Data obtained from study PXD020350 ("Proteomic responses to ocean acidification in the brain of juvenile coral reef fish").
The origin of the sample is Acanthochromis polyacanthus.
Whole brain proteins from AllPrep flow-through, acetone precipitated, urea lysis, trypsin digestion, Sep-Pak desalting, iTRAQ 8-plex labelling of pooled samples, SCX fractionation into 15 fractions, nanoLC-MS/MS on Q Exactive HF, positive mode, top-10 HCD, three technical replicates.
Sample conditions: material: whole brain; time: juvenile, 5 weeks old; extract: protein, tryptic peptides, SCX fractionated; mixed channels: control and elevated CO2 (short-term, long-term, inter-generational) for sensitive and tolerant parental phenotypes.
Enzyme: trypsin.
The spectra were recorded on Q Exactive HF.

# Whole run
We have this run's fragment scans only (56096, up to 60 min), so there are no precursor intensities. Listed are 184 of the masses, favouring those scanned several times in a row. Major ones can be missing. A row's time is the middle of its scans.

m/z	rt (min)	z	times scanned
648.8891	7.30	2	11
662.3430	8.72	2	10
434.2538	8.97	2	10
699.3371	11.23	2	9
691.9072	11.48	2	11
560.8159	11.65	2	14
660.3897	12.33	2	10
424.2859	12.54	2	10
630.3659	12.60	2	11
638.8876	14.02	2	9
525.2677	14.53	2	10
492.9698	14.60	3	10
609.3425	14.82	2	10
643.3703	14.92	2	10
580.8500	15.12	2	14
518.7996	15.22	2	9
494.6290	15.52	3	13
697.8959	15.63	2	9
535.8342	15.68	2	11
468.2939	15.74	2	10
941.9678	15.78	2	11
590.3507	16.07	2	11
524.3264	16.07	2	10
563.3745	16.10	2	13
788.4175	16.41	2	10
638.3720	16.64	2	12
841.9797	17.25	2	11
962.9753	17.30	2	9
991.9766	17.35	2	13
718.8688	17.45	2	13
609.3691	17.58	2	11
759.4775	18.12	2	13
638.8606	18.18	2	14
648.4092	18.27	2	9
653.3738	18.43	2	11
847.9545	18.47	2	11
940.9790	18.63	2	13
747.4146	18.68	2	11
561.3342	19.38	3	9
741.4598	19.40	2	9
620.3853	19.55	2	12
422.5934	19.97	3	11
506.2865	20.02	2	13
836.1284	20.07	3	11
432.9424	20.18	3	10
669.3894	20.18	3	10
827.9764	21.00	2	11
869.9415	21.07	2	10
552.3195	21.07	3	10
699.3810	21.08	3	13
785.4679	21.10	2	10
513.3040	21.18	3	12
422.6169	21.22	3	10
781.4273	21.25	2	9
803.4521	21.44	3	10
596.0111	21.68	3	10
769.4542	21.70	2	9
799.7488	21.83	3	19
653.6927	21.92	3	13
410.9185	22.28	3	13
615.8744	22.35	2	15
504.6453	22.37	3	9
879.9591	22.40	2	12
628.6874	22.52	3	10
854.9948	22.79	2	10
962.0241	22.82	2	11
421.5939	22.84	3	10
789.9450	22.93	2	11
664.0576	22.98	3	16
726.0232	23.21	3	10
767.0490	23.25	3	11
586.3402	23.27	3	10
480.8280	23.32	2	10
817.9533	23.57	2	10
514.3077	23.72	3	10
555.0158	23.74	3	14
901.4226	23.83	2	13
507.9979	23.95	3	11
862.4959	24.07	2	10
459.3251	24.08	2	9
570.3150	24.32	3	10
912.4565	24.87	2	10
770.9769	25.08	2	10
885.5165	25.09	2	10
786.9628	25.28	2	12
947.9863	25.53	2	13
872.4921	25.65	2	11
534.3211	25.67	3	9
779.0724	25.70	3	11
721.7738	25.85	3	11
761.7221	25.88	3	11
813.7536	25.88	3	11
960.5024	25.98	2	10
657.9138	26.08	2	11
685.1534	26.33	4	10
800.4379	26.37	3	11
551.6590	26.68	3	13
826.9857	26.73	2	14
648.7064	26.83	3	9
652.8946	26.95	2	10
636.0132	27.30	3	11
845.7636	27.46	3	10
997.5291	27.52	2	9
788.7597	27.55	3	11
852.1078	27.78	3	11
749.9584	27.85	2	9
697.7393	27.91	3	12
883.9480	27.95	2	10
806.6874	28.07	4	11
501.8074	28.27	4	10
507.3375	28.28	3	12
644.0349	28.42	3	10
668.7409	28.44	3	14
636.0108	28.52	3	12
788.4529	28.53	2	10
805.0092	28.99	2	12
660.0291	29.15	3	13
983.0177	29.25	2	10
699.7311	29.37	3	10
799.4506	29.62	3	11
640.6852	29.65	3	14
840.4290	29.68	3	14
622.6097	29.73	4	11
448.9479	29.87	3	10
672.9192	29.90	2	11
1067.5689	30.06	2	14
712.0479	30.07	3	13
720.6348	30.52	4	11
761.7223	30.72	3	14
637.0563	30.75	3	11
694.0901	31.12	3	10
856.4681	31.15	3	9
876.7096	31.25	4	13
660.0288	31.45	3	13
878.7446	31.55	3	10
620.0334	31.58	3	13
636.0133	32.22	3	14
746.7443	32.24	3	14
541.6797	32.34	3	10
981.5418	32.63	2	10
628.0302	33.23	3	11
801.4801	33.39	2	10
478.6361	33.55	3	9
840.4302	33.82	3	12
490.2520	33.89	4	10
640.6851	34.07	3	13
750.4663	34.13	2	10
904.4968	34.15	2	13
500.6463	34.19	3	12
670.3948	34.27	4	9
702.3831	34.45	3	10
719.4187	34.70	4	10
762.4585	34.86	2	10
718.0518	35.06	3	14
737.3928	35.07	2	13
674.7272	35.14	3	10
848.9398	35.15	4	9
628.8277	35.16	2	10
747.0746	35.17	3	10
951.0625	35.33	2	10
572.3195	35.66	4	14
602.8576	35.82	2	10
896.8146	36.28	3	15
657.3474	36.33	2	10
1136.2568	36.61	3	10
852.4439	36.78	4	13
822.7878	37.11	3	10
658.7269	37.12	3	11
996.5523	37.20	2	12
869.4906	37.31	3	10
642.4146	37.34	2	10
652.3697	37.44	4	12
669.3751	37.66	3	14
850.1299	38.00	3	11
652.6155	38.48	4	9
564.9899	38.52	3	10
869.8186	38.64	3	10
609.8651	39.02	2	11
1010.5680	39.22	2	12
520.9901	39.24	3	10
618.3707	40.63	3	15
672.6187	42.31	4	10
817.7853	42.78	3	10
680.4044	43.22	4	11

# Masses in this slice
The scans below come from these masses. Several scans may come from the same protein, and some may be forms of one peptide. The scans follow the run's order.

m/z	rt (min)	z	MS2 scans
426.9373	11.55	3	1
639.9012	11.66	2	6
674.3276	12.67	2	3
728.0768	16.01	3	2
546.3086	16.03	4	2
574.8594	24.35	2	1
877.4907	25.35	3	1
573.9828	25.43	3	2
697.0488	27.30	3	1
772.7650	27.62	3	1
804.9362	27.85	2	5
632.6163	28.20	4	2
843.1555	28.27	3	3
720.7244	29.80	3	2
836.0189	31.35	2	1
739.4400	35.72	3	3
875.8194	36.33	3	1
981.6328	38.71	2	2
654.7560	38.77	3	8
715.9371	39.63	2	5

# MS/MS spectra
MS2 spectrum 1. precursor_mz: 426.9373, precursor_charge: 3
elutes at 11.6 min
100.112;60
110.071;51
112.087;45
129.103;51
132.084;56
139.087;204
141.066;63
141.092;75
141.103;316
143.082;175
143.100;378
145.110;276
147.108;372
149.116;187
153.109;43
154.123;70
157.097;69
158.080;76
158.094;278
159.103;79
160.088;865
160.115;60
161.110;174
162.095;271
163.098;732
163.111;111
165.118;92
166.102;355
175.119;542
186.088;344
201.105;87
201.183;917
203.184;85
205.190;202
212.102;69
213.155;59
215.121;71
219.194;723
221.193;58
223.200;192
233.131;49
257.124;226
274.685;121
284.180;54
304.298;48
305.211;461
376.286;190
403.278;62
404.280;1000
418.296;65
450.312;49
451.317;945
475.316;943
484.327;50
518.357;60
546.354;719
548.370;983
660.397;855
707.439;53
Top candidate: (+304.21)-VAANAPK(+304.21)
Confidence in the match: 99%
Other possibilities: none in contention
Source protein: Clathrin heavy chain (A0A3Q1ERI7)
Identified fragments:
internal AAN	257.12
y2²⁺	274.69
tag ion	305.21
a1	376.29
b1	404.28
y1	451.32
b2	475.32
a3	518.36
b3	546.35
y2	548.37
b4	660.40

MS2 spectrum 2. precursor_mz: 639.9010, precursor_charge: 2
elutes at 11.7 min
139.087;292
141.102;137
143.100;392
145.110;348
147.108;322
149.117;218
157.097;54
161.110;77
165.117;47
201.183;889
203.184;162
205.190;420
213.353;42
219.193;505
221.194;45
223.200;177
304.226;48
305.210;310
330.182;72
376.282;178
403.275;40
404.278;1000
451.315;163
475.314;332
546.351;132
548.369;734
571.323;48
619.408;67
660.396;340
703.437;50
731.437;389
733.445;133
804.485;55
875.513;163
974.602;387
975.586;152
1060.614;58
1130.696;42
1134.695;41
Same neutral mass as scan 1, at another charge and at about the same time. Shared peaks include scan 1's b1, b2, b3, b4, y1 and y2.
Top candidate: (+304.21)-VAANAPK(+304.21)
Confidence in the match: 99%
Other possibilities: none in contention
Source protein: Clathrin heavy chain (A0A3Q1ERI7)
Identified fragments:
tag ion	305.21
a1	376.28
b1	404.28
y1	451.32
b2	475.31
b3	546.35
y2	548.37
y3	619.41
b4	660.40
a5	703.44
b5	731.44
y4	733.45
y5	804.49
y6	875.51

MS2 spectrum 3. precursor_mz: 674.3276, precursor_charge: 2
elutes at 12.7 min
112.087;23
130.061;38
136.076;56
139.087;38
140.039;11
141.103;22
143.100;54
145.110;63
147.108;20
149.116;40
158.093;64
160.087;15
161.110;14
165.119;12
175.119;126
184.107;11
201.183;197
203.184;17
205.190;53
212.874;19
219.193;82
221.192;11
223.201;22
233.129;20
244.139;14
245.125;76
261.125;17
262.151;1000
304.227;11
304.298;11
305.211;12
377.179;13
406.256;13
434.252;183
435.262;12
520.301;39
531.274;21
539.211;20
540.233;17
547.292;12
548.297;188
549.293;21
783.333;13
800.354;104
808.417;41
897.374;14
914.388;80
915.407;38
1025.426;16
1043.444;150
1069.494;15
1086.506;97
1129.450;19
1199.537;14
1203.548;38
Top candidate: (+304.21)-ENPYYDSR
Confidence in the match: 99%
Other possibilities: none in contention
Source protein: Clathrin heavy chain (A0A3Q1ERI7)
Identified fragments:
imm R-NH3	112.09
imm Y	136.08
y1-NH3	158.09
y1	175.12
internal PY-CO	233.13
y2-H2O	244.14
y2-NH3	245.13
internal PY	261.13
y2	262.15
tag ion	305.21
y3	377.18
a1	406.26
b1	434.25
a2	520.30
b2-NH3	531.27
internal PYYD	539.21
y4	540.23
b2	548.30
y6-NH3	783.33
y6	800.35
b4	808.42
y7-NH3	897.37
y7	914.39
b6-NH3	1069.49
b6	1086.51

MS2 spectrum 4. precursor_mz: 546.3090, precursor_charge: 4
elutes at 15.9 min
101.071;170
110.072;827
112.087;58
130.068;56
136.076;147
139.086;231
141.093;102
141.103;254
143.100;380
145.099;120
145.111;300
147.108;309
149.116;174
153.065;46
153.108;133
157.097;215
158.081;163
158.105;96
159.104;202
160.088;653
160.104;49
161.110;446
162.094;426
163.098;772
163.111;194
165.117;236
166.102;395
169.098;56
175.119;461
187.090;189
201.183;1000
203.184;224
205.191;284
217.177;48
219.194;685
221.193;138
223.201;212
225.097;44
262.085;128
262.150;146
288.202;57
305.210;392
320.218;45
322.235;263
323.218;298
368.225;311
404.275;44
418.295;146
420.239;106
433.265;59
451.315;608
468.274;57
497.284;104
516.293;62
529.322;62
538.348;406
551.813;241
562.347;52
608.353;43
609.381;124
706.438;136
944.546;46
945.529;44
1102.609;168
Top candidate: (+304.21)-RPISADSAIM(+15.99)NPASK(+304.21)
Confidence in the match: 90%
Other possibilities: none in contention
Source protein: Clathrin heavy chain (A0A3Q1ERI7)
Identified fragments:
imm R-NH3	112.09
tag ion	305.21
y1	451.32
b7²⁺	516.29
y2	538.35
b8²⁺	551.81
b9²⁺	608.35
y3	609.38
y4	706.44
b6	944.55
b8	1102.61

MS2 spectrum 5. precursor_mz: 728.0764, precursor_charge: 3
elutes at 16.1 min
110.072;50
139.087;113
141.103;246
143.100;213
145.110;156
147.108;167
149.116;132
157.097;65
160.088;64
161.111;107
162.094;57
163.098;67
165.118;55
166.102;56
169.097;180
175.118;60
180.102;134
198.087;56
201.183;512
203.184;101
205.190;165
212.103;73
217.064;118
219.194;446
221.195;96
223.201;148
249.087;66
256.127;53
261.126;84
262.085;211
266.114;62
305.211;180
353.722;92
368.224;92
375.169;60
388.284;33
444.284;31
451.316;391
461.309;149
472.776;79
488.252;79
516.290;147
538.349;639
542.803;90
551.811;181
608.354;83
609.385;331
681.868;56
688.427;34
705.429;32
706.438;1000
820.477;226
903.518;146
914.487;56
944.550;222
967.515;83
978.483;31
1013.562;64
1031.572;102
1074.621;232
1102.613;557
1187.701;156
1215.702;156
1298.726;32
The same neutral mass as scan 4, in a different charge state and at about the same time. Recurring here: scan 4's b7²⁺, b8, b8²⁺, b9²⁺, y1, y2, y3 and y4.
Top candidate: (+304.21)-RPISADSAIM(+15.99)NPASK(+304.21)
Confidence in the match: 99%
Other possibilities: none in contention
Source protein: Clathrin heavy chain (A0A3Q1ERI7)
Identified fragments:
internal PA-CO	141.10
internal PA	169.10
internal NP	212.10
internal PAS	256.13
internal IM(+15.99)	261.13
internal M(+15.99)N	262.09
tag ion	305.21
y4²⁺	353.72
internal IM(+15.99)N	375.17
y1	451.32
b1	461.31
b6²⁺	472.78
b7²⁺	516.29
y2	538.35
b8-H2O²⁺	542.80
b8²⁺	551.81
b9²⁺	608.35
y3	609.39
b10²⁺	681.87
y4-H2O	688.43
y4	706.44
y5	820.48
y6-CH4SO	903.52
b6	944.55
y6	967.52
b7-H2O	1013.56
b7	1031.57
a8	1074.62
b8	1102.61
a9	1187.70
b9	1215.70
b10-CH4SO	1298.73

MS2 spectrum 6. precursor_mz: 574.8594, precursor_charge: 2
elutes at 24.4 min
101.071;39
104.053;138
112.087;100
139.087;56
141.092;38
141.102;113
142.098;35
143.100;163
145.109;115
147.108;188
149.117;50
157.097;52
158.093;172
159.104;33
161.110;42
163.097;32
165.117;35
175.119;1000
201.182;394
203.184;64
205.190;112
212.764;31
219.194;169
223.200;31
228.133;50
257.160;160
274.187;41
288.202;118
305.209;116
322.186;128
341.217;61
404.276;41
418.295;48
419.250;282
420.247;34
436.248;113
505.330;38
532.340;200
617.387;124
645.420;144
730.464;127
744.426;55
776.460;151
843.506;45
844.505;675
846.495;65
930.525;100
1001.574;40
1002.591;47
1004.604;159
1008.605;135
Top candidate: (+304.21)-NLIMVVR
Confidence in the match: 99%
Other possibilities: none in contention
Source protein: a variant or close relative of Clathrin heavy chain (A0A3Q1ERI7)
Identified fragments:
imm M	104.05
imm R-NH3	112.09
y1-NH3	158.09
y1	175.12
y2-NH3	257.16
y2	274.19
b1	419.25
b2	532.34
y5	617.39
b3	645.42
y6	730.46
b4	776.46

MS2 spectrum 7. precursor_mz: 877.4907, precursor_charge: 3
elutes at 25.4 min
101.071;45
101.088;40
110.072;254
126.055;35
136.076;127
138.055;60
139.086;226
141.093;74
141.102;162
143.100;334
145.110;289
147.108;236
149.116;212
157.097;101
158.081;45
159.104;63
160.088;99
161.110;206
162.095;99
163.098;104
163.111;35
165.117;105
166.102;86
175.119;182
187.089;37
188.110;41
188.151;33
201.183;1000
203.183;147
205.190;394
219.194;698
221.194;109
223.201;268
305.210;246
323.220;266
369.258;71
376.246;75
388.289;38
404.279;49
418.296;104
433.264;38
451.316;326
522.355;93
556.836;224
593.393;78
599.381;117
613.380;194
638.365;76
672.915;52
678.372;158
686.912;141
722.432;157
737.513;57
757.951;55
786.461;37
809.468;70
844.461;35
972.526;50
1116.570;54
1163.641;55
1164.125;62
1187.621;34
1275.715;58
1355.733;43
Top candidate: (+304.21)-K(+304.21)FNNLFAAGSYSEAAK(+304.21)
Confidence in the match: 99%
Other possibilities: none in contention
Source protein: Clathrin heavy chain (A0A3Q1ERI7)
Identified fragments:
imm Y	136.08
tag ion	305.21
b1²⁺	369.26
y1	451.32
y2	522.36
b4²⁺	556.84
y3	593.39
b5²⁺	613.38
b6²⁺	686.91
y4	722.43
b1	737.51
b8²⁺	757.95
b9²⁺	786.46
y5	809.47
y6	972.53
y8	1116.57
y9	1187.62

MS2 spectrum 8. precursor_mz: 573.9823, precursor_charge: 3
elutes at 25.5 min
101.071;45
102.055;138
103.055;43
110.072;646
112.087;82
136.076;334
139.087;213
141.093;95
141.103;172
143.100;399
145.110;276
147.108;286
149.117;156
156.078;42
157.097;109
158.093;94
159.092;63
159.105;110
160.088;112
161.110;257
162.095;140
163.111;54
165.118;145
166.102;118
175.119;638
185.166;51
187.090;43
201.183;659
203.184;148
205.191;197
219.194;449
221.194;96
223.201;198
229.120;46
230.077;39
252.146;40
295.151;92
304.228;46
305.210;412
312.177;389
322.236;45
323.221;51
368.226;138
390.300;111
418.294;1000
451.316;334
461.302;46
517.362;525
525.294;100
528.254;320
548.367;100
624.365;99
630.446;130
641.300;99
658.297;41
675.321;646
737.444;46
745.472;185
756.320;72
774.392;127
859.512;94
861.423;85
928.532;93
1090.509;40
Top candidate: (+304.21)-IVLDNSVFSEHR
Confidence in the match: 99%
Other possibilities: none in contention
Source protein: Clathrin heavy chain (A0A3Q1ERI7)
Identified fragments:
imm E	102.06
imm H	110.07
imm R-NH3	112.09
y1-NH3	158.09
y1	175.12
internal LD	229.12
internal DN	230.08
y2-NH3	295.15
tag ion	305.21
y2	312.18
a1	390.30
b1	418.29
b2	517.36
y4	528.25
b3	630.45
y5-NH3	658.30
y5	675.32
b4	745.47
y6	774.39
b5	859.51
y7	861.42
b6-H2O	928.53
y9	1090.51

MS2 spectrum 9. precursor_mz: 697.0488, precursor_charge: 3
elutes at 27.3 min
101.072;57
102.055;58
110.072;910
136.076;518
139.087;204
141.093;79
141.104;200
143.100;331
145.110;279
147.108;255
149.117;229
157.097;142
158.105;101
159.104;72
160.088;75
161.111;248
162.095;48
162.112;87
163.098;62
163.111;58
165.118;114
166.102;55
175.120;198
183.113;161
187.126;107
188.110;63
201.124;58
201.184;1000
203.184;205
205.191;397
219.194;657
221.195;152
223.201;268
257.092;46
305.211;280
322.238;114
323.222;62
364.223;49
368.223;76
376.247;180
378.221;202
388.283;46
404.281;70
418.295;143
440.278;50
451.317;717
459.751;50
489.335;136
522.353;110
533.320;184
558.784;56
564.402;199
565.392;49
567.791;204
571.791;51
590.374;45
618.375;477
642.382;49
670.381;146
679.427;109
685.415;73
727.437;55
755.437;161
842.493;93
Top candidate: (+304.21)-ALEHYTDLYDIK(+304.21)
Confidence in the match: 99%
Other possibilities: none in contention
Source protein: Clathrin heavy chain (A0A3Q1ERI7)
Identified fragments:
imm E	102.06
imm H	110.07
imm Y	136.08
tag ion	305.21
b1	376.25
b4²⁺	378.22
y1	451.32
b5²⁺	459.75
b2	489.34
b7-H2O²⁺	558.78
y2	564.40
b7²⁺	567.79
a3	590.37
b3	618.38
y3	679.43
a4	727.44
b4	755.44
y4	842.49

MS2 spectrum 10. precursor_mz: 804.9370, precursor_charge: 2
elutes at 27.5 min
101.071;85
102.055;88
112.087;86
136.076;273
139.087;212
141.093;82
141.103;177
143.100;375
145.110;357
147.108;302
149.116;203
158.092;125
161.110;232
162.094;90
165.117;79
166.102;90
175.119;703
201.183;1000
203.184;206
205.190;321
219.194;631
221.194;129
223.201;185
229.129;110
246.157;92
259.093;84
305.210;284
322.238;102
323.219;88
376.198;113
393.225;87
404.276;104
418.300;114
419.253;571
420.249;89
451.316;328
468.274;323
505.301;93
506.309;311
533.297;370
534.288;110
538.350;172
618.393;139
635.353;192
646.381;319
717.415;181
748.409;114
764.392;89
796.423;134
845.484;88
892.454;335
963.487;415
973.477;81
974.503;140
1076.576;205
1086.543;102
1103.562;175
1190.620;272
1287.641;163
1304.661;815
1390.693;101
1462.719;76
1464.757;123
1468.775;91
Top candidate: (+304.21)-NNLAGAEELFAR
Confidence in the match: 99%
Other possibilities: none in contention
Source protein: Clathrin heavy chain (A0A3Q1ERI7)
Identified fragments:
imm E	102.06
imm R-NH3	112.09
y1-NH3	158.09
y1	175.12
y2-NH3	229.13
y2	246.16
tag ion	305.21
y3-NH3	376.20
y3	393.23
b1	419.25
a2	505.30
y4	506.31
b2	533.30
a3	618.39
y5	635.35
b3	646.38
b4	717.42
y6	764.39
precursor-NH3²⁺	796.42
b6	845.48
y8	892.45
y9	963.49
y10	1076.58
b8-NH3	1086.54
b8	1103.56
y11	1190.62

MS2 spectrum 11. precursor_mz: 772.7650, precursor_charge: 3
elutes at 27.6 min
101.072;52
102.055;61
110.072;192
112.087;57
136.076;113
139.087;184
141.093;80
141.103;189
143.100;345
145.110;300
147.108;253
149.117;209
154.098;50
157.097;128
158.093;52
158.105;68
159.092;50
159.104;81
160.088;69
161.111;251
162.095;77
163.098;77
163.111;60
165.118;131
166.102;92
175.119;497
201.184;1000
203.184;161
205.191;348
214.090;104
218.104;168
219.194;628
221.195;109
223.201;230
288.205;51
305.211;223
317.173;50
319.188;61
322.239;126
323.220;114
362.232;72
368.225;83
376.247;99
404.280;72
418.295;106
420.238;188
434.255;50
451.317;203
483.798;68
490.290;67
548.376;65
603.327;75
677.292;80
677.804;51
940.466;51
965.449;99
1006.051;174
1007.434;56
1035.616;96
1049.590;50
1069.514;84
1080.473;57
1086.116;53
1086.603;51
Top candidate: (+304.21)-GQFSTDELVAEVEK(+304.21)R
Confidence in the match: 90%
Other possibilities: none in contention
Source protein: Clathrin heavy chain (A0A3Q1ERI7)
Identified fragments:
imm Q	101.07
imm E	102.06
imm R-NH3	112.09
y1-NH3	158.09
y1	175.12
tag ion	305.21
b1	362.23
b2	490.29
b6	940.47
y6	1035.62
b7	1069.51

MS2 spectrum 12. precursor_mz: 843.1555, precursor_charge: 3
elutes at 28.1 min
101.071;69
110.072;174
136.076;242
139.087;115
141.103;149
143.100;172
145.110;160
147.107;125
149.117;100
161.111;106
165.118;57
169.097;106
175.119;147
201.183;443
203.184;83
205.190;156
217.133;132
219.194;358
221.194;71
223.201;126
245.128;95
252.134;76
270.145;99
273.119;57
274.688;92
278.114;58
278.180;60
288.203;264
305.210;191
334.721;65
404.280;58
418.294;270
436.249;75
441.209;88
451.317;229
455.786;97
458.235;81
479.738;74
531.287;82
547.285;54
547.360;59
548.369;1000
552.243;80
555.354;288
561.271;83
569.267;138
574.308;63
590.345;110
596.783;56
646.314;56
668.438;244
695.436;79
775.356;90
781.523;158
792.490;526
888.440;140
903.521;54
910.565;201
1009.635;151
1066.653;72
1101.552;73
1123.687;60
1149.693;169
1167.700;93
Top candidate: (+304.21)-LHIIEVGTPATGNQPFPK(+304.21)
Confidence in the match: 99%
Other possibilities: none in contention
Source protein: Clathrin heavy chain (A0A3Q1ERI7)
Identified fragments:
imm Q	101.07
imm H	110.07
internal PA-CO	141.10
internal PA	169.10
internal PF-CO	217.13
internal PF	245.13
internal TPA-H2O	252.13
internal TPA	270.15
internal TGN	273.12
y2²⁺	274.69
b2²⁺	278.18
tag ion	305.21
b3²⁺	334.72
b1	418.29
internal PATGN	441.21
y1	451.32
b5²⁺	455.79
y2	548.37
b2	555.35
internal PATGNQ	569.27
b3	668.44
y3	695.44
b4	781.52
y4	792.49
y5-NH3	903.52
b5	910.57
b6	1009.64
b7	1066.65
b8-H2O	1149.69
b8	1167.70

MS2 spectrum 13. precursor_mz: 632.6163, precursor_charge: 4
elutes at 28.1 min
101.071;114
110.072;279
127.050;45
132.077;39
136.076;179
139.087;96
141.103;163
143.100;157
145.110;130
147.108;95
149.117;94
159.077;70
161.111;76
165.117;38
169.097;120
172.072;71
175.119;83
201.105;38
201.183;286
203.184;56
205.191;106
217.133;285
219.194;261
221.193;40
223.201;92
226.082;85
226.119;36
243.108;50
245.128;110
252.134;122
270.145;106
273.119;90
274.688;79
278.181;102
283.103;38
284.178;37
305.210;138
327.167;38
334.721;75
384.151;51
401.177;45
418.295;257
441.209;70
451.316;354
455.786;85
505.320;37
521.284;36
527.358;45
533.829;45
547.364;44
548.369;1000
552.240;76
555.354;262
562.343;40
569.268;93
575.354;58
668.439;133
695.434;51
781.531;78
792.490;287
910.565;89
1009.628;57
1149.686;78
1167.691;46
The same neutral mass as scan 12, in a different charge state and at about the same time. Shared peaks include that scan's b5²⁺, b6, b8, y1, y2, y2²⁺, y3 and y4.
Top candidate: (+304.21)-LHIIEVGTPATGNQPFPK(+304.21)
Confidence in the match: 99%
Other possibilities: none in contention
Source protein: Clathrin heavy chain (A0A3Q1ERI7)
Identified fragments:
imm Q	101.07
imm H	110.07
internal PA-CO	141.10
internal GT	159.08
internal PA	169.10
internal GN	172.07
internal PF-CO	217.13
internal QP	226.12
internal NQ	243.11
internal PF	245.13
internal TPA-H2O	252.13
internal TPA	270.15
internal TGN	273.12
y2²⁺	274.69
b2²⁺	278.18
tag ion	305.21
internal GTPA	327.17
b3²⁺	334.72
internal TGNQ	401.18
b1	418.30
internal PATGN	441.21
y1	451.32
b5²⁺	455.79
b6²⁺	505.32
a2	527.36
b7²⁺	533.83
y2	548.37
b2	555.35
internal PATGNQ	569.27
b8-H2O²⁺	575.35
b3	668.44
y3	695.43
y4	792.49
b5	910.57
b6	1009.63
b8-H2O	1149.69
b8	1167.69

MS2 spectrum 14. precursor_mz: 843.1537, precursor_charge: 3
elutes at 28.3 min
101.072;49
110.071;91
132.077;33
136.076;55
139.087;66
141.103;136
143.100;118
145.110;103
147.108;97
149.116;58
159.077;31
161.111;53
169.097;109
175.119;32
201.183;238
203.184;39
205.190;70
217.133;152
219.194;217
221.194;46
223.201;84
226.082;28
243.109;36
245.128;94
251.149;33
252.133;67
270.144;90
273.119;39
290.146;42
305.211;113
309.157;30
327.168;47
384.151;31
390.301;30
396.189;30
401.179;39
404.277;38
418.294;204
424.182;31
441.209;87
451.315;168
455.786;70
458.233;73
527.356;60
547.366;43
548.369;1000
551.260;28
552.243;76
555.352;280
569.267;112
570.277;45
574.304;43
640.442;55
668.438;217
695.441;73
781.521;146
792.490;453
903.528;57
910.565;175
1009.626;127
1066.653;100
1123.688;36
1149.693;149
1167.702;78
The same neutral mass as scan 13, at another charge and at about the same time. The peaks in common include scan 13's b5, b5²⁺, b6, b8, y1, y2, y3 and y4.
Top candidate: (+304.21)-LHIIEVGTPATGNQPFPK(+304.21)
Confidence in the match: 99%
Other possibilities: none in contention
Source protein: Clathrin heavy chain (A0A3Q1ERI7)
Identified fragments:
imm Q	101.07
imm H	110.07
internal PA-CO	141.10
internal GT	159.08
internal PA	169.10
internal PF-CO	217.13
internal NQ	243.11
internal PF	245.13
internal HI	251.15
internal TPA-H2O	252.13
internal TPA	270.14
internal TGN	273.12
tag ion	305.21
internal GTPA	327.17
a1	390.30
internal TGNQ	401.18
b1	418.29
internal PATGN	441.21
y1	451.32
b5²⁺	455.79
a2	527.36
y2	548.37
b2	555.35
internal PATGNQ	569.27
a3	640.44
b3	668.44
y3	695.44
b4	781.52
y4	792.49
y5-NH3	903.53
b5	910.57
b6	1009.63
b7	1066.65
b8-H2O	1149.69
b8	1167.70

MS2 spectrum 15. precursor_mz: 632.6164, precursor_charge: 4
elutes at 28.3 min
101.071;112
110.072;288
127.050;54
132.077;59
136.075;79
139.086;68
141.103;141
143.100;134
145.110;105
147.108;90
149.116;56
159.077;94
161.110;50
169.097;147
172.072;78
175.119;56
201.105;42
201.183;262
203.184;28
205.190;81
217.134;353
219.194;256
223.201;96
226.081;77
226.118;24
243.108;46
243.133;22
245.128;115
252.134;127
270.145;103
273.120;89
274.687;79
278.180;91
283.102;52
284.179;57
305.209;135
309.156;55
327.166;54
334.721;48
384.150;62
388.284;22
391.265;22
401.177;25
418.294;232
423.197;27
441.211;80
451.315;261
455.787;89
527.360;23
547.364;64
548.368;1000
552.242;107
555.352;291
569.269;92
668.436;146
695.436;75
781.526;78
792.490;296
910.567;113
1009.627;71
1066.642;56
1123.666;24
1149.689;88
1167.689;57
Same precursor as scan 13 and at about the same time. Shared peaks include that scan's b5²⁺, b6, b8, y1, y2, y2²⁺, y3 and y4.
Top candidate: (+304.21)-LHIIEVGTPATGNQPFPK(+304.21)
Confidence in the match: 99%
Other possibilities: none in contention
Source protein: Clathrin heavy chain (A0A3Q1ERI7)
Identified fragments:
imm Q	101.07
imm H	110.07
internal PA-CO	141.10
internal GT	159.08
internal PA	169.10
internal GN	172.07
internal PF-CO	217.13
internal QP	226.12
internal NQ	243.11
internal IE	243.13
internal PF	245.13
internal TPA-H2O	252.13
internal TPA	270.15
internal TGN	273.12
y2²⁺	274.69
b2²⁺	278.18
tag ion	305.21
internal GTPA	327.17
b3²⁺	334.72
b4²⁺	391.27
internal TGNQ	401.18
b1	418.29
y1	451.32
b5²⁺	455.79
a2	527.36
y2	548.37
b2	555.35
internal PATGNQ	569.27
b3	668.44
y3	695.44
b4	781.53
y4	792.49
b5	910.57
b6	1009.63
b7	1066.64
b8-H2O	1149.69
b8	1167.69

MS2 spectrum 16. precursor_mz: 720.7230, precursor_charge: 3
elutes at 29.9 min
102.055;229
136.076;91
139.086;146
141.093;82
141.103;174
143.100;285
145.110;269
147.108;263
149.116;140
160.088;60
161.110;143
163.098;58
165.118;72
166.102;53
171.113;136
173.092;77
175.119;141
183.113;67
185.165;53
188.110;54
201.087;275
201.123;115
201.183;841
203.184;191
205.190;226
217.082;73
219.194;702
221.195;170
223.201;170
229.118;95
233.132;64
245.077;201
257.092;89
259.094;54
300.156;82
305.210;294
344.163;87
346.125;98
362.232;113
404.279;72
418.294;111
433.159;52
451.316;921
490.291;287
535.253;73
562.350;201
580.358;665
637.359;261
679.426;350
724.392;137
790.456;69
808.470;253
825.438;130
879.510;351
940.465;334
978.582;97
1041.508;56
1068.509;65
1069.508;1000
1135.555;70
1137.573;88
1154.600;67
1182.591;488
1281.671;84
Against scan 11, the neutral mass is about 156.13 Da lighter. Shared peaks include that scan's b1, b2, b6 and b7. Moved by the same mass: that scan's y6 to 879.51 (y5 here).
Top candidate: (+304.21)-GQFSTDELVAEVEK(+304.21)
Confidence in the match: 99%
Other possibilities: none in contention
Source protein: Clathrin heavy chain (A0A3Q1ERI7)
Identified fragments:
imm E	102.06
internal VA	171.11
internal AE-CO	173.09
internal AE	201.09
internal EV-CO	201.12
internal TD	217.08
internal EV	229.12
internal DE	245.08
internal VAE	300.16
tag ion	305.21
internal TDE	346.13
b1	362.23
internal STDE	433.16
y1	451.32
b2	490.29
y2-H2O	562.35
y2	580.36
b3	637.36
y3	679.43
b4	724.39
y4-H2O	790.46
y4	808.47
b5	825.44
y5	879.51
b6	940.47
y6	978.58
a7	1041.51
b7	1069.51
a8	1154.60
b8	1182.59

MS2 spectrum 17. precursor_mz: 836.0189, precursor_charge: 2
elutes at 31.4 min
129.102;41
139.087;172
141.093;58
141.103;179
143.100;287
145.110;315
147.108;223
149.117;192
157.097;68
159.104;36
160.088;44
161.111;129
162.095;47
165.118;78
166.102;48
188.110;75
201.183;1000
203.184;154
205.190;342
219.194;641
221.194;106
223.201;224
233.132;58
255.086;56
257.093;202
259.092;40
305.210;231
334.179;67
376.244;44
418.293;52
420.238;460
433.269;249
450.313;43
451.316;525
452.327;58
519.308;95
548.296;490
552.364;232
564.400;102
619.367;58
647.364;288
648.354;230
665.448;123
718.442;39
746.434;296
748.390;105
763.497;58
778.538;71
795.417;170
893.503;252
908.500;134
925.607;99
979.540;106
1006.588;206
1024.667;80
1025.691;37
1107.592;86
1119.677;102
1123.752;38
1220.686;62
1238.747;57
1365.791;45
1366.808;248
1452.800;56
Top candidate: (+304.21)-QDVVFLITK(+304.21)
Confidence in the match: 99%
Other possibilities: none in contention
Source protein: Clathrin heavy chain (A0A3Q1ERI7)
Identified fragments:
tag ion	305.21
b1	433.27
y1	451.32
b2	548.30
y2	552.36
a3	619.37
b3	647.36
y3	665.45
a4	718.44
b4	746.43
y4	778.54
b5	893.50
y5	925.61
b6	1006.59
y6	1024.67
b7	1119.68
Another precursor seems to contribute: (+304.21)-DVEFLAQLK(+304.21), 2+, precursor 836.00. Ions: b2 519.31, y2 564.40, b3 648.35, y4 763.50, b4 795.42, b5 908.50, b6 979.54, b7 1107.59, b8 1220.69

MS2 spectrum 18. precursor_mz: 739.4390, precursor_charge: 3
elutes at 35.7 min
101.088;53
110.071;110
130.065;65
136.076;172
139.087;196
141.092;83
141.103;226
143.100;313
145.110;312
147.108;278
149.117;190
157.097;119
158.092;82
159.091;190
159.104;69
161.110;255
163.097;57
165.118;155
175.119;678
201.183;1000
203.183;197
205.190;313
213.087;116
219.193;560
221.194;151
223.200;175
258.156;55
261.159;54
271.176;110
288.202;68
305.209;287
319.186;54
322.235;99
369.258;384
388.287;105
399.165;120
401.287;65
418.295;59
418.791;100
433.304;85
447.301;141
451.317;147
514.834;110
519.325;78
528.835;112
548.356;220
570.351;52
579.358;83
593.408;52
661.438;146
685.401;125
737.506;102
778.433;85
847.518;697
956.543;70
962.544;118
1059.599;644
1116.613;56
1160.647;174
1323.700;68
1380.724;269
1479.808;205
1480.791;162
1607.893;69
Top candidate: (+304.21)-K(+304.21)VGYTPDWIFLLR
Confidence in the match: 99%
Other possibilities: none in contention
Source protein: Clathrin heavy chain (A0A3Q1ERI7)
Identified fragments:
imm Y	136.08
internal VG	157.10
y1-NH3	158.09
imm W	159.09
y1	175.12
internal PD	213.09
internal IF	261.16
y2-NH3	271.18
y2	288.20
tag ion	305.21
b1²⁺	369.26
internal PDW	399.17
y3	401.29
b2²⁺	418.79
b3²⁺	447.30
b4²⁺	528.84
y4	548.36
b5-H2O²⁺	570.35
b5²⁺	579.36
y5	661.44
b7²⁺	685.40
b1	737.51
b8²⁺	778.43
y6	847.52
b11-NH3²⁺	956.54
y7	962.54
y8	1059.60
y9	1160.65
y10	1323.70
y11	1380.72
y12	1479.81

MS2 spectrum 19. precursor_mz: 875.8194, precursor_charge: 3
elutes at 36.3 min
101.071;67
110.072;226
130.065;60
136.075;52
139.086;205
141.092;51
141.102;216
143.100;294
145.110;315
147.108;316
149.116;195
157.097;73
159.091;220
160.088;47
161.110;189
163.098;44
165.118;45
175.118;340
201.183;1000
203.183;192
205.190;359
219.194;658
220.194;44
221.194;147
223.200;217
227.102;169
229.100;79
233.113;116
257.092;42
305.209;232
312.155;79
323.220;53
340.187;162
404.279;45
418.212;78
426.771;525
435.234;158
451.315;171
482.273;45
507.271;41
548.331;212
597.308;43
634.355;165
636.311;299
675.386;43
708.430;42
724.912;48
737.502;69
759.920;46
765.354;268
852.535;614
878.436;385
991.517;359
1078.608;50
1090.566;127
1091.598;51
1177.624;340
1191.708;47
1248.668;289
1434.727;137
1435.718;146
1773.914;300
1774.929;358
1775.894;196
Top candidate: (+304.21)-K(+304.21)DPELWASVLLESNPYR
Confidence in the match: 99%
Other possibilities: none in contention
Source protein: Clathrin heavy chain (A0A3Q1ERI7)
Identified fragments:
imm Y	136.08
imm W	159.09
y1	175.12
tag ion	305.21
internal PEL	340.19
y3-NH3	418.21
b2²⁺	426.77
y3	435.23
y5	636.31
b7²⁺	724.91
b1	737.50
b8-NH3²⁺	759.92
y6	765.35
b2	852.54
y7	878.44
y8	991.52
y10	1177.62
b5	1191.71
y11	1248.67
y12	1434.73
y12 13C	1435.72
y15	1773.91
y15 13C	1774.93

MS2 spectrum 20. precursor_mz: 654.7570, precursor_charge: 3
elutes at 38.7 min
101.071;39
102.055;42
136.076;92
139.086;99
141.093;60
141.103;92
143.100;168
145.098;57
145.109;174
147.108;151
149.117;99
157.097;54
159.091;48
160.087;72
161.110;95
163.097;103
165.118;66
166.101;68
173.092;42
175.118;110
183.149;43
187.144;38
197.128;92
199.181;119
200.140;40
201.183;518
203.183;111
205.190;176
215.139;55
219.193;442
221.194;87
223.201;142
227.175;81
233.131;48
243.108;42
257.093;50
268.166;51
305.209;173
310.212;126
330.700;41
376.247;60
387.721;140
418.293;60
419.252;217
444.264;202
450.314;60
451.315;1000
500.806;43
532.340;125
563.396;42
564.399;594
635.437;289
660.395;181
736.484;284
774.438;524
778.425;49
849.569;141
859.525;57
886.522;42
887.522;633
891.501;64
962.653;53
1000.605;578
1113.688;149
Top candidate: (+304.21)-NLQNLLILTAIK(+304.21)
Confidence in the match: 99%
Other possibilities: none in contention
Source protein: Clathrin heavy chain (A0A3Q1ERI7)
Identified fragments:
imm Q	101.07
internal TA-CO	145.10
internal TA	173.09
internal LT-CO	187.14
internal LT-H2O	197.13
internal LL-CO	199.18
internal LT	215.14
internal LL	227.18
internal QN	243.11
b1	419.25
y1	451.32
b2	532.34
y2	564.40
y3	635.44
b3	660.40
y4	736.48
b4	774.44
y5	849.57
a5	859.53
b5	887.52
y6	962.65
b6	1000.61
b7	1113.69

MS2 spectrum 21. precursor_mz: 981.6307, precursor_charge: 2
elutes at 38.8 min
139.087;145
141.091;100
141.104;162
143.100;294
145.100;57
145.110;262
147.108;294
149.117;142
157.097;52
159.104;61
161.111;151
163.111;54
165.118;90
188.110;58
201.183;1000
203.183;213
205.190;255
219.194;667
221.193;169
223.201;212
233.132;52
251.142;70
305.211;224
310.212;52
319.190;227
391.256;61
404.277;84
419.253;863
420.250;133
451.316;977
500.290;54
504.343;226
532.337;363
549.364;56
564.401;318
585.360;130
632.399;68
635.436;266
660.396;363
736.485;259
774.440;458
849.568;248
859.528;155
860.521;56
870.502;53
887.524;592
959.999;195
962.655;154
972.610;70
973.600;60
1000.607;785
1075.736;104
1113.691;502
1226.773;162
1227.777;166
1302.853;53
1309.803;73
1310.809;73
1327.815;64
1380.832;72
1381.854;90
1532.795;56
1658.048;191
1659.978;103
Same neutral mass as scan 20, at another charge and at about the same time. Recurring here: that scan's b6, b7, y1, y2, y3, y4, y5 and y6.
Top candidate: (+304.21)-NLQNLLILTAIK(+304.21)
Confidence in the match: 99%
Other possibilities: none in contention
Source protein: Clathrin heavy chain (A0A3Q1ERI7)
Identified fragments:
tag ion	305.21
a1	391.26
b1	419.25
y1	451.32
a2	504.34
b2	532.34
y2	564.40
a3	632.40
y3	635.44
b3	660.40
y4	736.49
b4	774.44
y5	849.57
a5	859.53
b5-NH3	870.50
b5	887.52
y6	962.66
a6	972.61
b6	1000.61
y7	1075.74
b7	1113.69
b8	1226.77
b8 13C	1227.78
y9	1302.85
b9-H2O	1309.80
b9-H2O 13C	1310.81
b9	1327.82

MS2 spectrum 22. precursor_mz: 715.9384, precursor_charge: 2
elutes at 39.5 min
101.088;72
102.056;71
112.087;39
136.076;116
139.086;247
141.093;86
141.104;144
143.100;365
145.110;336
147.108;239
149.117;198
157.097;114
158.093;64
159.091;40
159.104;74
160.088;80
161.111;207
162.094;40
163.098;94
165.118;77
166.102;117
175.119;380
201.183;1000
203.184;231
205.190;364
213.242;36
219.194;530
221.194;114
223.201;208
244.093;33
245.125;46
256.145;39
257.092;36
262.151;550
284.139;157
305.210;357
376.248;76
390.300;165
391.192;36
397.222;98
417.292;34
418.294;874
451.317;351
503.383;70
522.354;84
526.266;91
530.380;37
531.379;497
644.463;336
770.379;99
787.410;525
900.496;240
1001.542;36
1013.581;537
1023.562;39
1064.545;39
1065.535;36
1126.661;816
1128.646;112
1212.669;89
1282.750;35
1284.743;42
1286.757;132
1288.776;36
Top candidate: (+304.21)-LLLPWLESR
Confidence in the match: 99%
Other possibilities: none in contention
Source protein: Clathrin heavy chain (A0A3Q1ERI7)
Identified fragments:
imm E	102.06
imm R-NH3	112.09
y1-NH3	158.09
imm W	159.09
y1	175.12
y2-NH3	245.13
y2	262.15
tag ion	305.21
a1	390.30
y3	391.19
internal LPW	397.22
b1	418.29
a2	503.38
internal PWLE	526.27
b2	531.38
b3	644.46
y6-NH3	770.38
y6	787.41
y7	900.50
y8	1013.58

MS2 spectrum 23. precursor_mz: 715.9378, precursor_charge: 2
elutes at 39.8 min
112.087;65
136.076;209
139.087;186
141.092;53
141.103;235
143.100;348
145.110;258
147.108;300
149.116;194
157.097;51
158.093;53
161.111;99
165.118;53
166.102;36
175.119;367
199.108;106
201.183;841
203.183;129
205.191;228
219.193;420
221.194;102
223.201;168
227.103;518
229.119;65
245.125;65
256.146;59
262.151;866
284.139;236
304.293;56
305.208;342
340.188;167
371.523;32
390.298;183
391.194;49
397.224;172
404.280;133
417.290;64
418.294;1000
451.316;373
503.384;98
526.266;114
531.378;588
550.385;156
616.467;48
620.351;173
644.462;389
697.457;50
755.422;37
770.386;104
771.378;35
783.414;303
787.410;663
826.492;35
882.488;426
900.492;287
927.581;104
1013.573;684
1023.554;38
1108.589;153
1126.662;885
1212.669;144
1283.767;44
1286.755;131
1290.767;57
The same precursor as scan 22 and at about the same time. Recurring here: scan 22's b2, b3, y1, y2, y3, y6, y7 and y8.
Top candidate: (+304.21)-LLLPWLESR
Confidence in the match: 99%
Other possibilities: none in contention
Source protein: Clathrin heavy chain (A0A3Q1ERI7)
Identified fragments:
imm R-NH3	112.09
y1-NH3	158.09
y1	175.12
y2-NH3	245.13
internal PW-CO	256.15
y2	262.15
internal PW	284.14
a1	390.30
y3	391.19
internal LPW	397.22
b1	418.29
a2	503.38
internal PWLE	526.27
b2	531.38
a3	616.47
b3	644.46
y6-NH3	770.39
y6	787.41
y7-H2O	882.49
y7	900.49
b5	927.58
y8	1013.57

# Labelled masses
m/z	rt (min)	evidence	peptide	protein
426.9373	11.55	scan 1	(+304.21)-VAANAPK(+304.21)	Clathrin heavy chain (A0A3Q1ERI7)
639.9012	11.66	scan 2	(+304.21)-VAANAPK(+304.21)	Clathrin heavy chain (A0A3Q1ERI7)
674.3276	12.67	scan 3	(+304.21)-ENPYYDSR	Clathrin heavy chain (A0A3Q1ERI7)
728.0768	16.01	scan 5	(+304.21)-RPISADSAIM(+15.99)NPASK(+304.21)	Clathrin heavy chain (A0A3Q1ERI7)
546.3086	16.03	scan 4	(+304.21)-RPISADSAIM(+15.99)NPASK(+304.21)	Clathrin heavy chain (A0A3Q1ERI7)
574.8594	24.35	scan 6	(+304.21)-NLIMVVR	a variant or close relative of Clathrin heavy chain (A0A3Q1ERI7)
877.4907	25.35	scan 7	(+304.21)-K(+304.21)FNNLFAAGSYSEAAK(+304.21)	Clathrin heavy chain (A0A3Q1ERI7)
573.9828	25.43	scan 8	(+304.21)-IVLDNSVFSEHR	Clathrin heavy chain (A0A3Q1ERI7)
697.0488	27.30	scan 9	(+304.21)-ALEHYTDLYDIK(+304.21)	Clathrin heavy chain (A0A3Q1ERI7)
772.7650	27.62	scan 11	(+304.21)-GQFSTDELVAEVEK(+304.21)R	Clathrin heavy chain (A0A3Q1ERI7)
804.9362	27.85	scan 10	(+304.21)-NNLAGAEELFAR	Clathrin heavy chain (A0A3Q1ERI7)
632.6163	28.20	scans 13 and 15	(+304.21)-LHIIEVGTPATGNQPFPK(+304.21)	Clathrin heavy chain (A0A3Q1ERI7)
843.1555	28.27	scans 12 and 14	(+304.21)-LHIIEVGTPATGNQPFPK(+304.21)	Clathrin heavy chain (A0A3Q1ERI7)
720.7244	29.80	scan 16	(+304.21)-GQFSTDELVAEVEK(+304.21)	Clathrin heavy chain (A0A3Q1ERI7)
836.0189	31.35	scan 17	(+304.21)-QDVVFLITK(+304.21)	Clathrin heavy chain (A0A3Q1ERI7)
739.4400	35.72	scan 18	(+304.21)-K(+304.21)VGYTPDWIFLLR	Clathrin heavy chain (A0A3Q1ERI7)
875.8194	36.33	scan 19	(+304.21)-K(+304.21)DPELWASVLLESNPYR	Clathrin heavy chain (A0A3Q1ERI7)
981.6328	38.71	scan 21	(+304.21)-NLQNLLILTAIK(+304.21)	Clathrin heavy chain (A0A3Q1ERI7)
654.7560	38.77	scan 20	(+304.21)-NLQNLLILTAIK(+304.21)	Clathrin heavy chain (A0A3Q1ERI7)
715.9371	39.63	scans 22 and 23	(+304.21)-LLLPWLESR	Clathrin heavy chain (A0A3Q1ERI7)

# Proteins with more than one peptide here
- Scans 1, 2, 3, 4, 5, 6, 7, 8, 9, 10, 11, 12, 13, 14, 15, 16, 17, 18, 19, 20, 21, 22 and 23: 16 peptides of Clathrin heavy chain (A0A3Q1ERI7) or of its close relatives.